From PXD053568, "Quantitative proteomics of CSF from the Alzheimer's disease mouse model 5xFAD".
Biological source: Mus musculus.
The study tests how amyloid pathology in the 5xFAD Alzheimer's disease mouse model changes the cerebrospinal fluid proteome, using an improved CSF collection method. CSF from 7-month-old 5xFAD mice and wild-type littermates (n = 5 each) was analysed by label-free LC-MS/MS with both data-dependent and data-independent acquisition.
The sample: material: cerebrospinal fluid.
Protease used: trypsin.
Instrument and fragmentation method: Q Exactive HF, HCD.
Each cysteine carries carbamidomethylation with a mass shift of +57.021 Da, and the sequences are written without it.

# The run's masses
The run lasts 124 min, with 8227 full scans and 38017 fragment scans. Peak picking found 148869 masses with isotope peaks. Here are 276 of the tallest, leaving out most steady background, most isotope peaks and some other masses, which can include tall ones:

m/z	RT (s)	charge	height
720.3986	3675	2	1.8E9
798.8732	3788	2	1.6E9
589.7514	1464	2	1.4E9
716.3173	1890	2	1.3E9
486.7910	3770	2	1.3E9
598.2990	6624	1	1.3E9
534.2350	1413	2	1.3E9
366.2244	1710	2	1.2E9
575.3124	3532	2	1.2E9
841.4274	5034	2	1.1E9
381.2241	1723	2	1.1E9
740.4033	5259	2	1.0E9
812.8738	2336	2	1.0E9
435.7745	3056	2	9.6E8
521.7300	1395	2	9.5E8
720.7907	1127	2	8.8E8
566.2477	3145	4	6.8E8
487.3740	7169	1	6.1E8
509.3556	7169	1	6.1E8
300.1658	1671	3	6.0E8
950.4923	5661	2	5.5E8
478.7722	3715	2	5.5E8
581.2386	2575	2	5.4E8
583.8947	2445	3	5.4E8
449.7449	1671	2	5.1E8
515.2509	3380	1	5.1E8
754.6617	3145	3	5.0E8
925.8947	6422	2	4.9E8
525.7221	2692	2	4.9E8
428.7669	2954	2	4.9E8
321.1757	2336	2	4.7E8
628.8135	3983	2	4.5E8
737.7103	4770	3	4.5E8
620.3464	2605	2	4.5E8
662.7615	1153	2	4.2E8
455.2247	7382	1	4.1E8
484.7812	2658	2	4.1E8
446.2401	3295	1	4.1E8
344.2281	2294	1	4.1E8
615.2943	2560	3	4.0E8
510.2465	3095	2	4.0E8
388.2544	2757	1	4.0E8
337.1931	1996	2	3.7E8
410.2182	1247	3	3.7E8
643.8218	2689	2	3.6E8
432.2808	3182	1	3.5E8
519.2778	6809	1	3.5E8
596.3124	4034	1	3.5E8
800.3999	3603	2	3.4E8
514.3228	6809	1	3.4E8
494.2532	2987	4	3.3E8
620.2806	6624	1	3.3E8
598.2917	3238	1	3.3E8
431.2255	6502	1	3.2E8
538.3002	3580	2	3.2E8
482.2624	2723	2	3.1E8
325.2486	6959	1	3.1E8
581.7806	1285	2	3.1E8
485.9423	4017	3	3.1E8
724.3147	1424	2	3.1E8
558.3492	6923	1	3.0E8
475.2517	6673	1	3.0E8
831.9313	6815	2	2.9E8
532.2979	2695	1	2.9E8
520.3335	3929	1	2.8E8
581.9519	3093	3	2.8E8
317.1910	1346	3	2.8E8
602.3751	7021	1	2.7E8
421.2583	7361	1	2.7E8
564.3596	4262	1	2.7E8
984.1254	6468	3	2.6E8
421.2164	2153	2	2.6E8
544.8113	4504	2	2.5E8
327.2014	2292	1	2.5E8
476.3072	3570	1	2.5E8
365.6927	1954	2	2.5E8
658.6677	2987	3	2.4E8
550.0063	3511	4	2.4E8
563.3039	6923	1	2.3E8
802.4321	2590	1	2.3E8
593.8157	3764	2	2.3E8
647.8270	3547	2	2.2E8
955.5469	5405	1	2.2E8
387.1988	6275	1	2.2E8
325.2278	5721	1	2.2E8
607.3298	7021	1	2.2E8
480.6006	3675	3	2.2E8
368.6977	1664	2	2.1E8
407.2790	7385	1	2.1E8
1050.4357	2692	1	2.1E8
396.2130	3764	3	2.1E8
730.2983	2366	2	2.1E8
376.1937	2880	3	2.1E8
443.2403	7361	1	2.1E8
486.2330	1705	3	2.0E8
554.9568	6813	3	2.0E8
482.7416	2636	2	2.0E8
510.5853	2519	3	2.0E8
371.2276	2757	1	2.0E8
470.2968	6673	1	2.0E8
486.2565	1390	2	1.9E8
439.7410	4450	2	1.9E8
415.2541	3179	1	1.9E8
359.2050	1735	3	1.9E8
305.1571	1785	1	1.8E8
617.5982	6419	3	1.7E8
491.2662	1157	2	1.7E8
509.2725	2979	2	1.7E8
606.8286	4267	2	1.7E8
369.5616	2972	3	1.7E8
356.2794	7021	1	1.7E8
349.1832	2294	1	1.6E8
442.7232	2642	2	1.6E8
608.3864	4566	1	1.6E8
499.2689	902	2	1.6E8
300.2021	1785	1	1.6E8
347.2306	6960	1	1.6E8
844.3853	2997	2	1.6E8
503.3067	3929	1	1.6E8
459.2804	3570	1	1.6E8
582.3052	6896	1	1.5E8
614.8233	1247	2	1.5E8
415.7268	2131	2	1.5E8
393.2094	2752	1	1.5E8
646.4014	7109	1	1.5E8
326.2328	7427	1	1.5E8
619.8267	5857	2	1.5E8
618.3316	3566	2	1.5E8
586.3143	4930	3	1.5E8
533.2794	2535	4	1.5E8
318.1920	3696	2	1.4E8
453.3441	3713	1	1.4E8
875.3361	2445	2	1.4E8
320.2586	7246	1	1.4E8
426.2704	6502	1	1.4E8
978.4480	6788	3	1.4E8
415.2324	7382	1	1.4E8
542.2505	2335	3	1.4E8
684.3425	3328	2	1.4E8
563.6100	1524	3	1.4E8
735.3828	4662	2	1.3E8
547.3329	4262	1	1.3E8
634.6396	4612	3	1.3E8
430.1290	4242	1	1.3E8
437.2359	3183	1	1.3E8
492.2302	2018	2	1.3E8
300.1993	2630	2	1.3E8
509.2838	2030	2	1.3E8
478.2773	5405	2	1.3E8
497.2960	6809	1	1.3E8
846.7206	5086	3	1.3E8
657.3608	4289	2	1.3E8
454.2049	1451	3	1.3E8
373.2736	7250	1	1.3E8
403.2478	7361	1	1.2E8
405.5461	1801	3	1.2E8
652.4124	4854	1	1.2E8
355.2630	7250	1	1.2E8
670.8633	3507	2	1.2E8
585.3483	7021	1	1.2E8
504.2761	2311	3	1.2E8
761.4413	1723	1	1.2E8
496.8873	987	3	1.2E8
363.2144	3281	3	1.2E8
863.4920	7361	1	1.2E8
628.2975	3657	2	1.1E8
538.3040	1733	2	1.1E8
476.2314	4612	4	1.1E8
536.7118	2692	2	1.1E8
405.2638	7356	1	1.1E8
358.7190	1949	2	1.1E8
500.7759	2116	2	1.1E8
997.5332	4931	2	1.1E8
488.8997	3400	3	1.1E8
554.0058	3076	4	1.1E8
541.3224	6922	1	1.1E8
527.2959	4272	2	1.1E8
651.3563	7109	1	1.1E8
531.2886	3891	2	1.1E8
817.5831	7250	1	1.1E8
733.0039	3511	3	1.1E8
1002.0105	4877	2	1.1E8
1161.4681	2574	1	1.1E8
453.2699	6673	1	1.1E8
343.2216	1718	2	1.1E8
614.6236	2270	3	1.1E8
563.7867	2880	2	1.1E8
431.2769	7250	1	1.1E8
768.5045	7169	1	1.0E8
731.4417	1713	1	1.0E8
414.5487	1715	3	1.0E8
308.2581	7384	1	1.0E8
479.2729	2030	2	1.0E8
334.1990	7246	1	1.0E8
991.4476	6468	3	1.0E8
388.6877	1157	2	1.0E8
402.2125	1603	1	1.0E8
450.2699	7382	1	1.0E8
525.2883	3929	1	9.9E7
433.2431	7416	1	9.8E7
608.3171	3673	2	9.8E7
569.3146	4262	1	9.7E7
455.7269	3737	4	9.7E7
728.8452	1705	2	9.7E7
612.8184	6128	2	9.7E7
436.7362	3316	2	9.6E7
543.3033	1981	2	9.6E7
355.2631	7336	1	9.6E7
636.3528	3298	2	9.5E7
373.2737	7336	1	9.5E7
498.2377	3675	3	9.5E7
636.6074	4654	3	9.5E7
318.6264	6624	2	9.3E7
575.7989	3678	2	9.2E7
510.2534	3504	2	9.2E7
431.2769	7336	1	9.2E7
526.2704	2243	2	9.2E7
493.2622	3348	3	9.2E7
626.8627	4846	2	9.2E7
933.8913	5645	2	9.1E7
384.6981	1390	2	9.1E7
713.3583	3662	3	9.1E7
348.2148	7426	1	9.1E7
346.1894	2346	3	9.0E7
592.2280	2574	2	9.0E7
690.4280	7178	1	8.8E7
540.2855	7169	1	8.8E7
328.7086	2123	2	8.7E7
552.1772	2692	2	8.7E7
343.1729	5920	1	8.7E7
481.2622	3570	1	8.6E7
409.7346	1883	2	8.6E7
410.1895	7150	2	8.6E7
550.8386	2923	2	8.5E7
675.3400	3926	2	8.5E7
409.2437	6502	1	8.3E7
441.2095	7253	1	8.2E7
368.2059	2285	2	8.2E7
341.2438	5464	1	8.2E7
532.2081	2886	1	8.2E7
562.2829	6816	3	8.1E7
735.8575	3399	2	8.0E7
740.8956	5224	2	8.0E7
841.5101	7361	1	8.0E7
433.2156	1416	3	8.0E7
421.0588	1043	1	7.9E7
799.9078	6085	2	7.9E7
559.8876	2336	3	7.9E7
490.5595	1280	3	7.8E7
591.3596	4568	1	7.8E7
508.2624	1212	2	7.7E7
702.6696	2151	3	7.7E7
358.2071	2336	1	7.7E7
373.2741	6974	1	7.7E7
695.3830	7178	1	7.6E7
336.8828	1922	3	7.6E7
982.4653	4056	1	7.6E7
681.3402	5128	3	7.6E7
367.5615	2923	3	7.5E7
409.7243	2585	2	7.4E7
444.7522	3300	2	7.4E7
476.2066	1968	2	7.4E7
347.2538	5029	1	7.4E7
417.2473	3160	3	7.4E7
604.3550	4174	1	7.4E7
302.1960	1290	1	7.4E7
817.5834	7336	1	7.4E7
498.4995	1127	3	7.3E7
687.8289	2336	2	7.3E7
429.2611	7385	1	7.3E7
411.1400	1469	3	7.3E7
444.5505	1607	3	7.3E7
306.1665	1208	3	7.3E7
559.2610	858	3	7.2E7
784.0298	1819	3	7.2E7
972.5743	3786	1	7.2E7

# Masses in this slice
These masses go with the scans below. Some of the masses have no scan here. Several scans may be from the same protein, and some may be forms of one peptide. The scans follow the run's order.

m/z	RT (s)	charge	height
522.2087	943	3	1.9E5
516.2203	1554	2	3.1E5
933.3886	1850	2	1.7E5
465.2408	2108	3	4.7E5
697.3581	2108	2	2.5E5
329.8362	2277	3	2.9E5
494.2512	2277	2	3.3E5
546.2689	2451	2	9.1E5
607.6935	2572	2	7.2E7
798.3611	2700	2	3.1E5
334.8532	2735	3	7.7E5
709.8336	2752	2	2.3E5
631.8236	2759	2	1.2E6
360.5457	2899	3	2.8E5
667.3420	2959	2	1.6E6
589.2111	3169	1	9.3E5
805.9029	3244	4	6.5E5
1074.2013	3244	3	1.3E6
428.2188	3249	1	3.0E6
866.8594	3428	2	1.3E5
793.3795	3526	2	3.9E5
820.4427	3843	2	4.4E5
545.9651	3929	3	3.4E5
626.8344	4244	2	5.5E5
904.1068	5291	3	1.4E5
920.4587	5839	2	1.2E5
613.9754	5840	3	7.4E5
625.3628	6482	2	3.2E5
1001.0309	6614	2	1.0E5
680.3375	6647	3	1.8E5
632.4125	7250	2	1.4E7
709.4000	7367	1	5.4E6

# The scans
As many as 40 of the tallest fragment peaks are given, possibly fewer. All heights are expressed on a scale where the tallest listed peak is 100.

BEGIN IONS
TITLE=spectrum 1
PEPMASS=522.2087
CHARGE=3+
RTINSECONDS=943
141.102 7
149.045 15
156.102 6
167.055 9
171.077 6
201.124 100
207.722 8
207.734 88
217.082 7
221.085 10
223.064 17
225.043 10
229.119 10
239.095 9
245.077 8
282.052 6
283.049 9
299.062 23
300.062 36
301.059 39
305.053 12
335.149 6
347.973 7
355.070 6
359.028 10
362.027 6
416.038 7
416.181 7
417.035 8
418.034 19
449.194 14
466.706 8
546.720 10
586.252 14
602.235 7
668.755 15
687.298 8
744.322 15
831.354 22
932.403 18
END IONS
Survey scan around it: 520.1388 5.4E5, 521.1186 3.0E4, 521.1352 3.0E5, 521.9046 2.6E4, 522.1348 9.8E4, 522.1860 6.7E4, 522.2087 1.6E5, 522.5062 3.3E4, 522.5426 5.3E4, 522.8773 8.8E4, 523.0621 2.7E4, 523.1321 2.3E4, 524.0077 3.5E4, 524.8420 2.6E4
Fragment annotation:
335.149 → y2
449.194 → y3
586.252 → y4
687.298 → y5
744.322 → y6
831.354 → y7
416.181 → y7++
932.403 → y8
466.706 → y8++
546.720 → y9++
668.755 → y11++
229.119 → b2
602.235 → y10-H2O++
201.124 → a2
Putative peptide: DIDECTSGTHNCR
Match confidence: firm, 99%
Runners-up: n/a

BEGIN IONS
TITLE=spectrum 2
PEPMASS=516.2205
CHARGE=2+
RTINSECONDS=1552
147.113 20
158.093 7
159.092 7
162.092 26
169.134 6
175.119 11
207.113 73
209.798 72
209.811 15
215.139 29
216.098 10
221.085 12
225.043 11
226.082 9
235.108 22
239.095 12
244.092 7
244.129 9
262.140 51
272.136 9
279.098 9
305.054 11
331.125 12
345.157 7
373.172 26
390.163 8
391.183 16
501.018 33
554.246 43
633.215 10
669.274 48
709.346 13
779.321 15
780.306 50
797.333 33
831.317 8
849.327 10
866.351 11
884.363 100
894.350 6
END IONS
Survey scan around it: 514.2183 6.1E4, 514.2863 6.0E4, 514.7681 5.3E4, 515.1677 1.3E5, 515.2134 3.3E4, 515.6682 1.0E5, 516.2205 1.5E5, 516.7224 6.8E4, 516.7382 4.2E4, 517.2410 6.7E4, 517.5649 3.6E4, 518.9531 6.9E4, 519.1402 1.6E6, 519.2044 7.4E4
Fragment annotation:
147.113 → y1
262.140 → y2
391.183 → y3
554.246 → y4
669.274 → y5
797.333 → y6
884.363 → y7
235.108 → b2
244.129 → y2-H2O
373.172 → y3-H2O
779.321 → y6-H2O
780.306 → y6-NH3
390.163 → y6-H2O++
866.351 → y7-H2O
345.157 → b3-H2O
207.113 → a2
216.098 → internal-SQ
244.092 → internal-QD
279.098 → internal-DY
331.125 → internal-SQD
Putative peptide: FSQDYEDK
Match confidence: firm, 99%
Runners-up: n/a

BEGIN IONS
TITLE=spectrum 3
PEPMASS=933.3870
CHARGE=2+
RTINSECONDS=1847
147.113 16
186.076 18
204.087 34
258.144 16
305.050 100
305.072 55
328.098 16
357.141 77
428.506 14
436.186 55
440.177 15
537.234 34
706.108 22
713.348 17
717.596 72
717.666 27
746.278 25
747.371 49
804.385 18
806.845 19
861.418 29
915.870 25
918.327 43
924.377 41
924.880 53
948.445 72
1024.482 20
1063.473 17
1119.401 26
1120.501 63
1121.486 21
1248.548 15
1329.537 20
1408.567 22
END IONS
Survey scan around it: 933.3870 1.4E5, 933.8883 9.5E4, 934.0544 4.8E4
Fragment annotation:
147.113 → y1
436.186 → y3
537.234 → y4
747.371 → y6
861.418 → y8
948.445 → y9
1063.473 → y10
1120.501 → y11
1248.548 → y12
357.141 → b4
746.278 → b7
918.327 → b9
1119.401 → b12
1329.537 → b14
258.144 → y2-H2O
440.177 → b5-H2O
924.377 → prec-H2O++
924.880 → prec-NH3++
Putative peptide: PGSDTCQGDSGGPLTCEK
Match confidence: firm, 99%
Runners-up: n/a

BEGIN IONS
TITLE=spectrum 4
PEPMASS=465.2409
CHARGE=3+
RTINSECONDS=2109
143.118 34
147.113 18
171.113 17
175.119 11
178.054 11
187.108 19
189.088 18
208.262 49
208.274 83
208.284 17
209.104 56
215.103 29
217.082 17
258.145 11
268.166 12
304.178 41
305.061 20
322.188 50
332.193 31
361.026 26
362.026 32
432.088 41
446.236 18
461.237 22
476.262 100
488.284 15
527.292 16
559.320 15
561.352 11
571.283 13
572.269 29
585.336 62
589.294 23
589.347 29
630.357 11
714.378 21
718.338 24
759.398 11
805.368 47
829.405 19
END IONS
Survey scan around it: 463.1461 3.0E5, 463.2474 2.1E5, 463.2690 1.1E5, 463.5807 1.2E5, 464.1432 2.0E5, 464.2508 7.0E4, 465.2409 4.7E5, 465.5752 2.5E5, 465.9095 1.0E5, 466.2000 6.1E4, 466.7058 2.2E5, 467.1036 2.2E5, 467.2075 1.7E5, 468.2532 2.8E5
Fragment annotation:
147.113 → y1
332.193 → y3
461.237 → y4
589.294 → y5
718.338 → y6
805.368 → y7
209.104 → b2
322.188 → b3
476.262 → b5
589.347 → b6
258.145 → y2-NH3
571.283 → y5-H2O
572.269 → y5-NH3
304.178 → b3-H2O
561.352 → a6
143.118 → internal-GL-CO
171.113 → internal-GL
189.088 → internal-SE-CO
217.082 → internal-SE
268.166 → internal-LPG
Putative peptide: HALPGLSEQEGQK
Match confidence: firm, 99%
Runners-up: n/a

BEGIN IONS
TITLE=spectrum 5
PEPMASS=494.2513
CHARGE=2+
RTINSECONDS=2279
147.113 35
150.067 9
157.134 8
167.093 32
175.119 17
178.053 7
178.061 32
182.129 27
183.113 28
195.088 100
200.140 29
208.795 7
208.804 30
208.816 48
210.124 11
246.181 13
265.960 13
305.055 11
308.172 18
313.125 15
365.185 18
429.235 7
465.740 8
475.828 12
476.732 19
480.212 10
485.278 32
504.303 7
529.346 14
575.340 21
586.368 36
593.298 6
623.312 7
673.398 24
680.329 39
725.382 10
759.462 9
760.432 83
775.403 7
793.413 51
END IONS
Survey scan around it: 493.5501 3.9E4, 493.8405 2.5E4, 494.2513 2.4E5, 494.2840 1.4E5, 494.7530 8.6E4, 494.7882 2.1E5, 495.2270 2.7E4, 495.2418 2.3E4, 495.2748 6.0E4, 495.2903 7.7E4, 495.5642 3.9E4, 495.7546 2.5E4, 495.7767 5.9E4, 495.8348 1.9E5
Fragment annotation:
147.113 → y1
365.185 → y3
480.212 → y4
593.298 → y5
680.329 → y6
793.413 → y7
465.740 → y8++
195.088 → b2
308.172 → b3
623.312 → b6
775.403 → y7-H2O
167.093 → a2
429.235 → internal-LSLD
Putative peptide: GHLSLDSMK
Match confidence: firm, 99%
Runners-up: n/a

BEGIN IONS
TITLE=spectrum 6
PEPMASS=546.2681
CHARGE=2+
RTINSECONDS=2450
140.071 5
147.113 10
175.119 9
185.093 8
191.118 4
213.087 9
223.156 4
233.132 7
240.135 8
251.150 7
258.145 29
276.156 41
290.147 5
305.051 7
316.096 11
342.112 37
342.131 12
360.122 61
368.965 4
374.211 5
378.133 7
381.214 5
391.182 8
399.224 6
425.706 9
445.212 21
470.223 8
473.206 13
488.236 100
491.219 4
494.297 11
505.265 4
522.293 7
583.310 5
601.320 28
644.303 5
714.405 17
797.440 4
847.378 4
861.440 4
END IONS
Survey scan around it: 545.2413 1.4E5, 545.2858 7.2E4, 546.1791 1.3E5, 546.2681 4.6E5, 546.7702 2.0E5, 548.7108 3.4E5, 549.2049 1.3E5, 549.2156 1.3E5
Fragment annotation:
147.113 → y1
276.156 → y2
391.182 → y3
488.236 → y4
601.320 → y5
714.405 → y6
861.440 → y7
378.133 → b3
491.219 → b4
258.145 → y2-H2O
470.223 → y4-H2O
583.310 → y5-H2O
797.440 → y7-CH4SO
213.087 → b2-H2O
360.122 → b3-H2O
473.206 → b4-H2O
342.131 → internal-PDE
374.211 → internal-M[+15.9949]II
Putative peptide: ETM[+15.9949]IIPDEK
Match confidence: firm, 99%
Runners-up: n/a

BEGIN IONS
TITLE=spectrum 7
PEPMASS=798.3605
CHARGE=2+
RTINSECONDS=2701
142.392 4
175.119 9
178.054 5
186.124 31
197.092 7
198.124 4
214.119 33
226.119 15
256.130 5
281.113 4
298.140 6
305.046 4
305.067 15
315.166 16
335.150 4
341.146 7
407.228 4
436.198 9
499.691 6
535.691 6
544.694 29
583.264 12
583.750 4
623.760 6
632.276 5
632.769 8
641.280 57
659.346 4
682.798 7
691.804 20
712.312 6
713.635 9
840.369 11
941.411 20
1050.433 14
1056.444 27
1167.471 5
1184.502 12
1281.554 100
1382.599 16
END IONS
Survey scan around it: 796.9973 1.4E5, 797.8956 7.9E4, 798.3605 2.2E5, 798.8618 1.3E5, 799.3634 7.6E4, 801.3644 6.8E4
Fragment annotation:
175.119 → y1
335.150 → y2
436.198 → y3
583.264 → y4
712.312 → y5
840.369 → y6
941.411 → y7
1056.444 → y8
1184.502 → y9
1281.554 → y10
641.280 → y10++
1382.599 → y11
691.804 → y11++
214.119 → b2
315.166 → b3
1167.471 → y9-NH3
583.750 → y9-H2O++
632.276 → y10-H2O++
632.769 → y10-NH3++
682.798 → y11-H2O++
197.092 → b2-NH3
298.140 → b3-NH3
186.124 → a2
198.124 → internal-PQ-CO
226.119 → internal-PQ
341.146 → internal-PQD
Putative peptide: NVTPQDTQEFTCR
Match confidence: firm, 99%
Runners-up: n/a

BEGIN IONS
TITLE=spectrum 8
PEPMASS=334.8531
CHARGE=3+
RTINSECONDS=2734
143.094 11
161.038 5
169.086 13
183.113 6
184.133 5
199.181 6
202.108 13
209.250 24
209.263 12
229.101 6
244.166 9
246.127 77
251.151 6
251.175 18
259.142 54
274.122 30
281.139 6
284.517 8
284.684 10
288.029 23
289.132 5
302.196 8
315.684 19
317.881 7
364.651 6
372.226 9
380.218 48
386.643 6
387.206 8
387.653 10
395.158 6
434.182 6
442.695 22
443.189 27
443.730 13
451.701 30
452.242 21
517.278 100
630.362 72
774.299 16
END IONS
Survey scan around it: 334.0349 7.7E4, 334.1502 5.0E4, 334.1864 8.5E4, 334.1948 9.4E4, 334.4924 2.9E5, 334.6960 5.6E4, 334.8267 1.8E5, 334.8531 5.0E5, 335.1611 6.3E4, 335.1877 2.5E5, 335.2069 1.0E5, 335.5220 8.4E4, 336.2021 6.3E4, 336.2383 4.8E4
Fragment annotation:
517.278 → y4
259.142 → y4++
630.362 → y5
315.684 → y5++
372.226 → y6++
Putative peptide: CVILRNID
Match confidence: speculative, 35%
Runners-up: n/a

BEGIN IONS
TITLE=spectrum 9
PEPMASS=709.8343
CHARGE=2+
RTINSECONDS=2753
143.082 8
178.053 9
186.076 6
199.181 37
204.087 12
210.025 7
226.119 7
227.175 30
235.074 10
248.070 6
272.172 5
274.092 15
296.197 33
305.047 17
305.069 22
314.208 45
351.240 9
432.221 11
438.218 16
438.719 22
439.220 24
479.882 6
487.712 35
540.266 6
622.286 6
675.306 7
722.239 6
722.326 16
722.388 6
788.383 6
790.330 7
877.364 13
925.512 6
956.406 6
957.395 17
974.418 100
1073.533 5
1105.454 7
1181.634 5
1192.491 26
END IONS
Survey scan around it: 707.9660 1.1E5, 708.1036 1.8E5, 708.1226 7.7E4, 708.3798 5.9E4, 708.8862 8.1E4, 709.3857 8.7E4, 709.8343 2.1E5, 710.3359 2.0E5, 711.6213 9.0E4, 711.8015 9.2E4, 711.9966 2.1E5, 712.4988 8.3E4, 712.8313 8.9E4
Fragment annotation:
432.221 → y4
675.306 → y6
790.330 → y7
877.364 → y8
974.418 → y9
487.712 → y9++
1105.454 → y10
1192.491 → y11
227.175 → b2
314.208 → b3
956.406 → y9-H2O
957.395 → y9-NH3
296.197 → b3-H2O
199.181 → a2
Putative peptide: LLSMPSDQDNNGK
Match confidence: firm, 99%
Runners-up: n/a

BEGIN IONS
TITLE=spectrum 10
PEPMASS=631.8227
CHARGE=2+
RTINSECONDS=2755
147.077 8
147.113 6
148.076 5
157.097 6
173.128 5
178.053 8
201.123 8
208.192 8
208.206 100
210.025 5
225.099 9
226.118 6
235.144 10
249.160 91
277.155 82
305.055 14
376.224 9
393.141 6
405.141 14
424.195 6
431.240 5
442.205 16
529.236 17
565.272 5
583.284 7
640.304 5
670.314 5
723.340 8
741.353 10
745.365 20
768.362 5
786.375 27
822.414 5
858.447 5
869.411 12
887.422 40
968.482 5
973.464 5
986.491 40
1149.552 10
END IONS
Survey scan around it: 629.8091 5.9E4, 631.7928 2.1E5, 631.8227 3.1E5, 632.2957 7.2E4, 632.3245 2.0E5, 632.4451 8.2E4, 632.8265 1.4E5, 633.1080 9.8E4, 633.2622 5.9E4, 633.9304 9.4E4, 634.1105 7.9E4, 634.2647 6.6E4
Fragment annotation:
147.077 → y1
442.205 → y4
529.236 → y5
786.375 → y8
887.422 → y9
986.491 → y10
1149.552 → y11
277.155 → b2
376.224 → b3
424.195 → y4-H2O
768.362 → y8-H2O
869.411 → y9-H2O
968.482 → y10-H2O
249.160 → a2
173.128 → internal-VT-CO
201.123 → internal-VT
225.099 → internal-SH
Putative peptide: IYVTGSLSHSAQ
Match confidence: firm, 99%
Runners-up: n/a

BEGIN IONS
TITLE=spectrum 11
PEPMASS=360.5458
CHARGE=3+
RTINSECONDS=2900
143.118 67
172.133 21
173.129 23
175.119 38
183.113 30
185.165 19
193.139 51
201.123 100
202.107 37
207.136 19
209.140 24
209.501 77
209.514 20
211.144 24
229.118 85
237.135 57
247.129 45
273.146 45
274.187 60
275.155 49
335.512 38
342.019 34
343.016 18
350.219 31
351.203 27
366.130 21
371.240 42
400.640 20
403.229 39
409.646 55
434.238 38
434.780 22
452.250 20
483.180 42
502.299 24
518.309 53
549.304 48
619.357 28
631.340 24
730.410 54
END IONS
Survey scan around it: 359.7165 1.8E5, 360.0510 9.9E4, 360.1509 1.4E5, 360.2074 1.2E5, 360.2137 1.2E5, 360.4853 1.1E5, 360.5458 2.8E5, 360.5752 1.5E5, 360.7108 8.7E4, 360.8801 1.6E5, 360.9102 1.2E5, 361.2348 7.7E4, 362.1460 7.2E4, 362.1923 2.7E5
Fragment annotation:
175.119 → y1
274.187 → y2
403.229 → y3
502.299 → y4
631.340 → y5
730.410 → y6
434.238 → y7++
350.219 → b3
185.165 → a2
Putative peptide: LVHVEVEVR
Match confidence: firm, 99%
Runners-up: n/a

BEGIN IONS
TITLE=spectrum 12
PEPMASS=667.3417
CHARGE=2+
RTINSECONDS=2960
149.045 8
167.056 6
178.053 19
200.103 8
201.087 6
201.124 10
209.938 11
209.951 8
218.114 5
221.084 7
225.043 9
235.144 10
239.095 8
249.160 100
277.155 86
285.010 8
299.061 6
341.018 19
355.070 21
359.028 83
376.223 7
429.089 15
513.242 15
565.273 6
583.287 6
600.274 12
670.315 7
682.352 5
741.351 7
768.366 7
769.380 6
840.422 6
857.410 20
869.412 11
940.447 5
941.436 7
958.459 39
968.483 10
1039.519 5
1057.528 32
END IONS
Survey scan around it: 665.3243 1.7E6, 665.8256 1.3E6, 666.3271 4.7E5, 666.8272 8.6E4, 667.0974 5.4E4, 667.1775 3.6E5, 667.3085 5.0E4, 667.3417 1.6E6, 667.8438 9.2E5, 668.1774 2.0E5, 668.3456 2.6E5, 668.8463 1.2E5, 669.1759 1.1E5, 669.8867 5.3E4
Compared with scan 10, this peptide measures about 71.04 Da heavier. The peaks in common include scan 10's b2 and b3. Moved by the same mass: scan 10's y1 to 218.114 (y2 here), y4 to 513.242 (y5 here), y5 to 600.274 (y6 here), y8 to 857.410 (y9 here), y9 to 958.459 (y10 here).
Fragment annotation:
218.114 → y2
513.242 → y5
600.274 → y6
857.410 → y9
958.459 → y10
1057.528 → y11
277.155 → b2
376.223 → b3
200.103 → y2-H2O
201.087 → y2-NH3
940.447 → y10-H2O
941.436 → y10-NH3
1039.519 → y11-H2O
249.160 → a2
201.124 → internal-VT
Putative peptide: IYVTGSLSHSAQA
Match confidence: firm, 99%
Runners-up: n/a

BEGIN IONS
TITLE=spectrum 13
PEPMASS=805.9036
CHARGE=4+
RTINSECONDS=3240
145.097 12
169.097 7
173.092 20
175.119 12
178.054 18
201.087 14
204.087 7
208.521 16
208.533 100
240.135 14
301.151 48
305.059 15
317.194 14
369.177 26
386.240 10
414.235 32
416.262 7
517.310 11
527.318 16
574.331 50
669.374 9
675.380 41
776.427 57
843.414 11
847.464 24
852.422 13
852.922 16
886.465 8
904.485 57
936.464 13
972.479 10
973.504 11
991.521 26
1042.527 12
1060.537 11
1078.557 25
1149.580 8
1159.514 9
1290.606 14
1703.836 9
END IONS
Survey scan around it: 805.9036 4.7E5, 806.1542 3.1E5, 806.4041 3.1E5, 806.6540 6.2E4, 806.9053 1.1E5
Fragment annotation:
175.119 → y1
317.194 → y3
416.262 → y4
517.310 → y5
574.331 → y6
675.380 → y7
776.427 → y8
847.464 → y9
904.485 → y10
991.521 → y11
1078.557 → y12
1149.580 → y13
173.092 → b2
301.151 → b3
414.235 → b4
527.318 → b5
1703.836 → b15
852.422 → b15++
936.464 → b17++
973.504 → y11-H2O
1060.537 → y12-H2O
843.414 → b15-H2O++
145.097 → a2
386.240 → a4
169.097 → internal-PA
201.087 → internal-AE
240.135 → internal-PAA
369.177 → internal-PAAE
852.922 → b15++ M+1
Putative peptide: TAQIIVNNEHPQQETPAAEASSGATTGTVAAR
Match confidence: firm, 99%
Runners-up: n/a

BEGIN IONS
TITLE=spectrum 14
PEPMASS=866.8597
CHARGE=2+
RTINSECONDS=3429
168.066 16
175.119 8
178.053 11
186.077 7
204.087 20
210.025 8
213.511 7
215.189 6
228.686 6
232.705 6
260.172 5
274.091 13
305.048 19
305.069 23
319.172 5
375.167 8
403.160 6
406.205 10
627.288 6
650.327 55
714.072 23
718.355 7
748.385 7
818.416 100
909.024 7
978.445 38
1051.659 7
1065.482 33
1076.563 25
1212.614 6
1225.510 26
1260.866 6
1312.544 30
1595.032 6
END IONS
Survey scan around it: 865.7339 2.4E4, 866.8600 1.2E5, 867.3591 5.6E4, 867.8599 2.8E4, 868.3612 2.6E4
Fragment annotation:
175.119 → y1
319.172 → y3
406.205 → y4
650.327 → y6
818.416 → y8
978.445 → y9
1065.482 → y10
1225.510 → y11
1312.544 → y12
403.160 → b4-H2O
Putative peptide: GDTFSCSCPAPFSGSR
Match confidence: firm, 99%
Runners-up: n/a

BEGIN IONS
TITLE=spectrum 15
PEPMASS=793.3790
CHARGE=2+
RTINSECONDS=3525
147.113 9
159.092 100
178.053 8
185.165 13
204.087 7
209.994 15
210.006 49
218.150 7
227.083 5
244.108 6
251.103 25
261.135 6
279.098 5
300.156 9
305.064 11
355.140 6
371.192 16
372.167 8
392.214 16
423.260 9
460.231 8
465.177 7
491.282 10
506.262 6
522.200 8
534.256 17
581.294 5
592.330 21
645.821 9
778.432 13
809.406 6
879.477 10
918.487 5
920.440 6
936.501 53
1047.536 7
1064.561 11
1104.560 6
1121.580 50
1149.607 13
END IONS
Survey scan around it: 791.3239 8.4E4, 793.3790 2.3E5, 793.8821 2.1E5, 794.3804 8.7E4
Fragment annotation:
147.113 → y1
218.150 → y2
392.214 → y4
491.282 → y5
592.330 → y6
778.432 → y8
879.477 → y9
936.501 → y10
1064.561 → y11
1121.580 → y12
279.098 → b2
465.177 → b3
522.200 → b4
918.487 → y10-H2O
1047.536 → y11-NH3
1104.560 → y12-NH3
645.821 → y13-NH3++
251.103 → a2
244.108 → internal-WG
372.167 → internal-WGQ
159.092 → Imm-W
Putative peptide: DYWGQGTSVTVSSAK
Match confidence: firm, 99%
Runners-up: n/a

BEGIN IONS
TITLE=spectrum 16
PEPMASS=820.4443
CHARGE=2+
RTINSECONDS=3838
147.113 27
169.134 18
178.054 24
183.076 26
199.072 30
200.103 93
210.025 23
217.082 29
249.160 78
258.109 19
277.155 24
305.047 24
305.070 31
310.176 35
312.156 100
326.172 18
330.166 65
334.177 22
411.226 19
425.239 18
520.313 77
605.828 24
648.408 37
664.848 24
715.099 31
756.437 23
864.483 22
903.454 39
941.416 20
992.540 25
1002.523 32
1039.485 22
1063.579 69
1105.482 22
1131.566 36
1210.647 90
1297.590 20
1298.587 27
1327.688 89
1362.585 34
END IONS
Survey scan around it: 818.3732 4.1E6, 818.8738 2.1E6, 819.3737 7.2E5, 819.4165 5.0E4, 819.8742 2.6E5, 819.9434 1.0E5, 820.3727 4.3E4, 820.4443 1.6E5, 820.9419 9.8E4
Fragment annotation:
147.113 → y1
310.176 → y2
520.313 → y4
648.408 → y5
864.483 → y7
992.540 → y8
1063.579 → y9
1210.647 → y10
605.828 → y10++
217.082 → b2
330.166 → b3
199.072 → b2-H2O
312.156 → b3-H2O
411.226 → b4-H2O
200.103 → internal-AQ
249.160 → internal-IY-CO
277.155 → internal-IY
Putative peptide: ESLVFAQTDKPIYK isolated at M+1
Match confidence: good, 90%
Runners-up: n/a

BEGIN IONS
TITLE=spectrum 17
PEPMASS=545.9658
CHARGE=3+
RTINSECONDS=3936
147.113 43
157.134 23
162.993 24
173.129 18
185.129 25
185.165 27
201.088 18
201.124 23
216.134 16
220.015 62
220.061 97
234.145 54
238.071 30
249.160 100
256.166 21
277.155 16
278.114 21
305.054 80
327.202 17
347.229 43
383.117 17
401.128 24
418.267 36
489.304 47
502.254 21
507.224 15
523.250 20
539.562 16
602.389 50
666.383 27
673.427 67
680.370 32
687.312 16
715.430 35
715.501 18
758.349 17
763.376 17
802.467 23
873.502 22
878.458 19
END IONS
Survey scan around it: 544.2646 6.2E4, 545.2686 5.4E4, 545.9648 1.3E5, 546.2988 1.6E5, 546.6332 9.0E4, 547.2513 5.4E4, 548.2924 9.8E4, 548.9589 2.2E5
Fragment annotation:
147.113 → y1
234.145 → y2
347.229 → y3
418.267 → y4
489.304 → y5
602.389 → y6
673.427 → y7
802.467 → y8
873.502 → y9
680.370 → y13++
277.155 → b2
763.376 → b6
216.134 → y2-H2O
201.124 → y4-NH3++
249.160 → a2
157.134 → internal-AL-CO
185.129 → internal-AL
201.088 → internal-AE
256.166 → internal-ALA
327.202 → internal-KPT
Putative peptide: YIKPTCAEALAAISK
Match confidence: firm, 99%
Runners-up: n/a

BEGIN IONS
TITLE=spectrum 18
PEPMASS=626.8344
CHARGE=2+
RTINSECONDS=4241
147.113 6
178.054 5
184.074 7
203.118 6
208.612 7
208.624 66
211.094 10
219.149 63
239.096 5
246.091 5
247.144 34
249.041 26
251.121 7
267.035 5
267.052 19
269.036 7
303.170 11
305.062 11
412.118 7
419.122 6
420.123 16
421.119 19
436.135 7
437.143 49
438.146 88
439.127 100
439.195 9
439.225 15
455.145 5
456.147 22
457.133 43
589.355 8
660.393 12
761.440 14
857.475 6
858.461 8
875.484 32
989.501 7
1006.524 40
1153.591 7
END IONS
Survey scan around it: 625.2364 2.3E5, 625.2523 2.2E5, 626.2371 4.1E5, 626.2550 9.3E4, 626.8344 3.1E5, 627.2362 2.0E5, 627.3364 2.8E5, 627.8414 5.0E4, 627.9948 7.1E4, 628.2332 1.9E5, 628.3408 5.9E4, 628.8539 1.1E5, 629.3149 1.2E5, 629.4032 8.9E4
Fragment annotation:
147.113 → y1
589.355 → y5
660.393 → y6
761.440 → y7
875.484 → y8
1006.524 → y9
1153.591 → y10
247.144 → b2
857.475 → y8-H2O
858.461 → y8-NH3
989.501 → y9-NH3
219.149 → a2
Putative peptide: VFMNTATELVK
Match confidence: firm, 99%
Runners-up: n/a

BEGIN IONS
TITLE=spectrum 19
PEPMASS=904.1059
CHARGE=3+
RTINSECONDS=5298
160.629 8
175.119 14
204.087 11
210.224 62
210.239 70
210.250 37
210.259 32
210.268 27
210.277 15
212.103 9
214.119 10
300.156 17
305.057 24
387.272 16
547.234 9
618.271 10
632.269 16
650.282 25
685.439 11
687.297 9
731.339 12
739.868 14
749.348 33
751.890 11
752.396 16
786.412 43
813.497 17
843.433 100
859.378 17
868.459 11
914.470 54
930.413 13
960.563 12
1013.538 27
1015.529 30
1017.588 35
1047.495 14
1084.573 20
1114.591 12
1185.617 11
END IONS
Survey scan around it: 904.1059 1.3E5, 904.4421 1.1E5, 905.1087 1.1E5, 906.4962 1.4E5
Fragment annotation:
175.119 → y1
786.412 → y7
843.433 → y8
914.470 → y9
1013.538 → y10
1084.573 → y11
1185.617 → y12
650.282 → b7
749.348 → b8
632.269 → b7-H2O
731.339 → b8-H2O
212.103 → internal-PGG
547.234 → internal-PGGGFM
Putative peptide: SM[+15.9949]ATSGVVPGGGFMASATAVAGPEVQTGR isolated at M+1
Match confidence: good, 90%
Runners-up: n/a

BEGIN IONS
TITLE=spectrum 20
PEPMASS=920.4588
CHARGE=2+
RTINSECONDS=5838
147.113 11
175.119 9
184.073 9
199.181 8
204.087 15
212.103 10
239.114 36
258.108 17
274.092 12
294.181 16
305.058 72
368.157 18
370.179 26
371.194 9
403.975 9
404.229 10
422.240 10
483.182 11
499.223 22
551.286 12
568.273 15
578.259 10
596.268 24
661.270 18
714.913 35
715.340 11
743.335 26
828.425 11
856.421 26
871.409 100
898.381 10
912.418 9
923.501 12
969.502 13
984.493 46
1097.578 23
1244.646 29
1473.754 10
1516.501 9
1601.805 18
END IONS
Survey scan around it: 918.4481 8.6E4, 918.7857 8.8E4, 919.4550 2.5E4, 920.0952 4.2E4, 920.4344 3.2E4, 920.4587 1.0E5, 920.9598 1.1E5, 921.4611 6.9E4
Fragment annotation:
175.119 → y1
661.270 → y5
871.409 → y7
984.493 → y8
1097.578 → y9
1244.646 → y10
1601.805 → y13
239.114 → b2
368.157 → b3
483.182 → b4
596.268 → b5
743.335 → b6
856.421 → b7
969.502 → b8
578.259 → b5-H2O
568.273 → a5
715.340 → a6
828.425 → a7
212.103 → internal-PN
422.240 → internal-PIPN
Putative peptide: THEDLFIIPIPNCDR
Match confidence: firm, 99%
Runners-up: n/a

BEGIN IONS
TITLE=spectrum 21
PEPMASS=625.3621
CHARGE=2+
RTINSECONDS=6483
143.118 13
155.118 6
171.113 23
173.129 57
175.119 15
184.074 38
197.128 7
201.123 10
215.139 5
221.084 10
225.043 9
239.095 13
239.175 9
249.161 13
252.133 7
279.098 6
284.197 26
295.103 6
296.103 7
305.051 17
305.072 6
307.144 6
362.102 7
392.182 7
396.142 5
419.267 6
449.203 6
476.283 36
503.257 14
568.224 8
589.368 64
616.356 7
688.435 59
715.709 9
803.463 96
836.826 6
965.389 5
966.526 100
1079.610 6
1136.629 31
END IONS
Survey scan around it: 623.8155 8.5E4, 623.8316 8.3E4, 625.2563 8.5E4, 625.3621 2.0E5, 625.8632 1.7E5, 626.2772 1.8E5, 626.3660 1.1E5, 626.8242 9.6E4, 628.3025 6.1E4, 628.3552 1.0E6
Fragment annotation:
175.119 → y1
476.283 → y4
589.368 → y5
688.435 → y6
803.463 → y7
966.526 → y8
1079.610 → y9
1136.629 → y10
171.113 → b2
284.197 → b3
143.118 → a2
616.356 → prec-H2O++
173.129 → internal-IS-CO
197.128 → internal-TL-H2O
201.123 → internal-IS
215.139 → internal-TL
279.098 → internal-YD
392.182 → internal-LYD
449.203 → internal-GLYD
Putative peptide: LGLYDVISTLR
Match confidence: firm, 99%
Runners-up: n/a

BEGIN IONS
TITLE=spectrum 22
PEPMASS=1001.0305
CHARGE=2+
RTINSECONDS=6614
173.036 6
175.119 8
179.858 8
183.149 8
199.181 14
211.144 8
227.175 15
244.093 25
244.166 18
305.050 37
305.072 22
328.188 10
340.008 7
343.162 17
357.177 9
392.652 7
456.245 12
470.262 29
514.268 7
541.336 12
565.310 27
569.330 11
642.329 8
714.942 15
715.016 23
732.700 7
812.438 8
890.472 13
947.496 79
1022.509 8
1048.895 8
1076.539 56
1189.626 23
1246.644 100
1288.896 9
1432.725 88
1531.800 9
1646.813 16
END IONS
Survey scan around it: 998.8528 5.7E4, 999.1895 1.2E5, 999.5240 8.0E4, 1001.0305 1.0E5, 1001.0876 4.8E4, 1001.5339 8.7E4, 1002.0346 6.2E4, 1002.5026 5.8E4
Fragment annotation:
175.119 → y1
565.310 → y5
890.472 → y8
947.496 → y9
1076.539 → y10
1189.626 → y11
1246.644 → y12
1432.725 → y13
1531.800 → y14
1646.813 → y15
227.175 → b2
470.262 → b4
569.330 → b5
812.438 → b7
199.181 → a2
541.336 → a5
183.149 → internal-PI-CO
211.144 → internal-PI
244.093 → internal-QD
343.162 → internal-QDV
357.177 → internal-IQD
456.245 → internal-IQDV
Putative peptide: LIQDVWGIEGPIDAAFTR
Match confidence: firm, 99%
Runners-up: n/a

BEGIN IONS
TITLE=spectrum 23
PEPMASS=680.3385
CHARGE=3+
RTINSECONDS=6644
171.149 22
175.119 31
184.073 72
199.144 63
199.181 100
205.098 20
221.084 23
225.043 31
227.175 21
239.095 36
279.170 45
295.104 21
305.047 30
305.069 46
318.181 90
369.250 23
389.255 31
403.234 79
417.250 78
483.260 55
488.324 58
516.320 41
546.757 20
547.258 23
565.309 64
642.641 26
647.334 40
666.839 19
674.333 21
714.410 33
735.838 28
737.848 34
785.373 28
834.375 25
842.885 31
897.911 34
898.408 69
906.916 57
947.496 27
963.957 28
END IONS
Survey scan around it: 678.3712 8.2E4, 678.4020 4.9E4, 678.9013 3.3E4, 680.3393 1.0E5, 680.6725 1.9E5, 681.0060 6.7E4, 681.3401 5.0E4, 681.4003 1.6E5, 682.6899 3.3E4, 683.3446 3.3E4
Fragment annotation:
175.119 → y1
565.309 → y5
947.496 → y9
735.838 → y13++
785.373 → y14++
842.885 → y15++
906.916 → y16++
642.641 → y17+++
227.175 → b2
834.375 → y15-NH3++
897.911 → y16-H2O++
898.408 → y16-NH3++
199.181 → a2
674.333 → prec-H2O+++
Putative peptide: LIQDVWGIEGPIDAAFTR and a potassium ion in place of a proton (+37.956 Da), position not fixed by the fragments
Match confidence: tentative, 40%
Runners-up: n/a

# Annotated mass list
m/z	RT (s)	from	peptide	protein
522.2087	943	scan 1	DIDECTSGTHNCR	Efemp1
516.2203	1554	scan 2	FSQDYEDK	Ogn
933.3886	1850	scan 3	PGSDTCQGDSGGPLTCEK	Habp2
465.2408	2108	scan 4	HALPGLSEQEGQK	Gpc1
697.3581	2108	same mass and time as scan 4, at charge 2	HALPGLSEQEGQK	Gpc1
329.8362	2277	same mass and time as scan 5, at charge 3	GHLSLDSMK	Icoslg
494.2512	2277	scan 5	GHLSLDSMK	Icoslg
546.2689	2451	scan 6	ETM[+15.9949]IIPDEK	Ogn
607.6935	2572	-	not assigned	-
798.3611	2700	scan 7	NVTPQDTQEFTCR	Icoslg
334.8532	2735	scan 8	CVILRNID (only a guess)	Wdr1, if the peptide is right
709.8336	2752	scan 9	LLSMPSDQDNNGK	Spp1
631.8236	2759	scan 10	IYVTGSLSHSAQ	Vtn
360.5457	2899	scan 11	LVHVEVEVR	Pcdh8
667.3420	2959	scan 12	IYVTGSLSHSAQA	Vtn
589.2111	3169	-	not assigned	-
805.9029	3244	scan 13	TAQIIVNNEHPQQETPAAEASSGATTGTVAAR	Efemp1
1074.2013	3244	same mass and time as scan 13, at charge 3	TAQIIVNNEHPQQETPAAEASSGATTGTVAAR	Efemp1
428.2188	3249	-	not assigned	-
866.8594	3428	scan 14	GDTFSCSCPAPFSGSR	Habp2
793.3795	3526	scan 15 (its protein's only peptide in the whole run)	DYWGQGTSVTVSSAK	MAb 110 heavy chain (A0A0F7QZE4) (rests on one peptide)
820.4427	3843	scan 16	ESLVFAQTDKPIYK isolated at M+1	A2m
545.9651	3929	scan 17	YIKPTCAEALAAISK	Cpb2
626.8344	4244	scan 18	VFMNTATELVK	Icoslg
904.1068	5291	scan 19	SM[+15.9949]ATSGVVPGGGFMASATAVAGPEVQTGR isolated at M+1	Efemp1
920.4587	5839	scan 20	THEDLFIIPIPNCDR	Igfbp4
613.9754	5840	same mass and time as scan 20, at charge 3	THEDLFIIPIPNCDR	Igfbp4
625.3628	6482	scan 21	LGLYDVISTLR	Icoslg
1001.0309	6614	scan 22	LIQDVWGIEGPIDAAFTR	Vtn
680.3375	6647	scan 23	LIQDVWGIEGPIDAAFTR plus a potassium ion in place of a proton (+37.956 Da), site not determined (only a guess)	Vtn, if the peptide is right
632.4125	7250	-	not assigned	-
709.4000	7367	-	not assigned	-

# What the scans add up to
- Scans 1, 13 and 19: 3 peptides of EGF-containing fibulin-like extracellular matrix protein 1 (Efemp1, Q8BPB5). These scans cover residues 74-134 and 173-185 of its 493 residues.
- Scans 2 and 6: 2 peptides of Mimecan (Ogn, Q62000). These scans cover residues 43-50 and 61-69 of its 298 residues.
- Scans 3 and 14: 2 peptides of Factor VII-activating protease (Habp2, Q8K0D2). These scans cover residues 90-105 and 498-515 of its 558 residues.
- Scans 5, 7, 18 and 21: 4 peptides of ICOS ligand (Icoslg, Q9JHJ8). These scans cover residues 109-117, 127-150 and 221-231 of its 322 residues.
- Scans 10, 12 and 22: 3 peptides of Vitronectin (Vtn, P29788). These scans cover residues 194-211 and 353-365 of its 478 residues. Scan 23 may belong here too.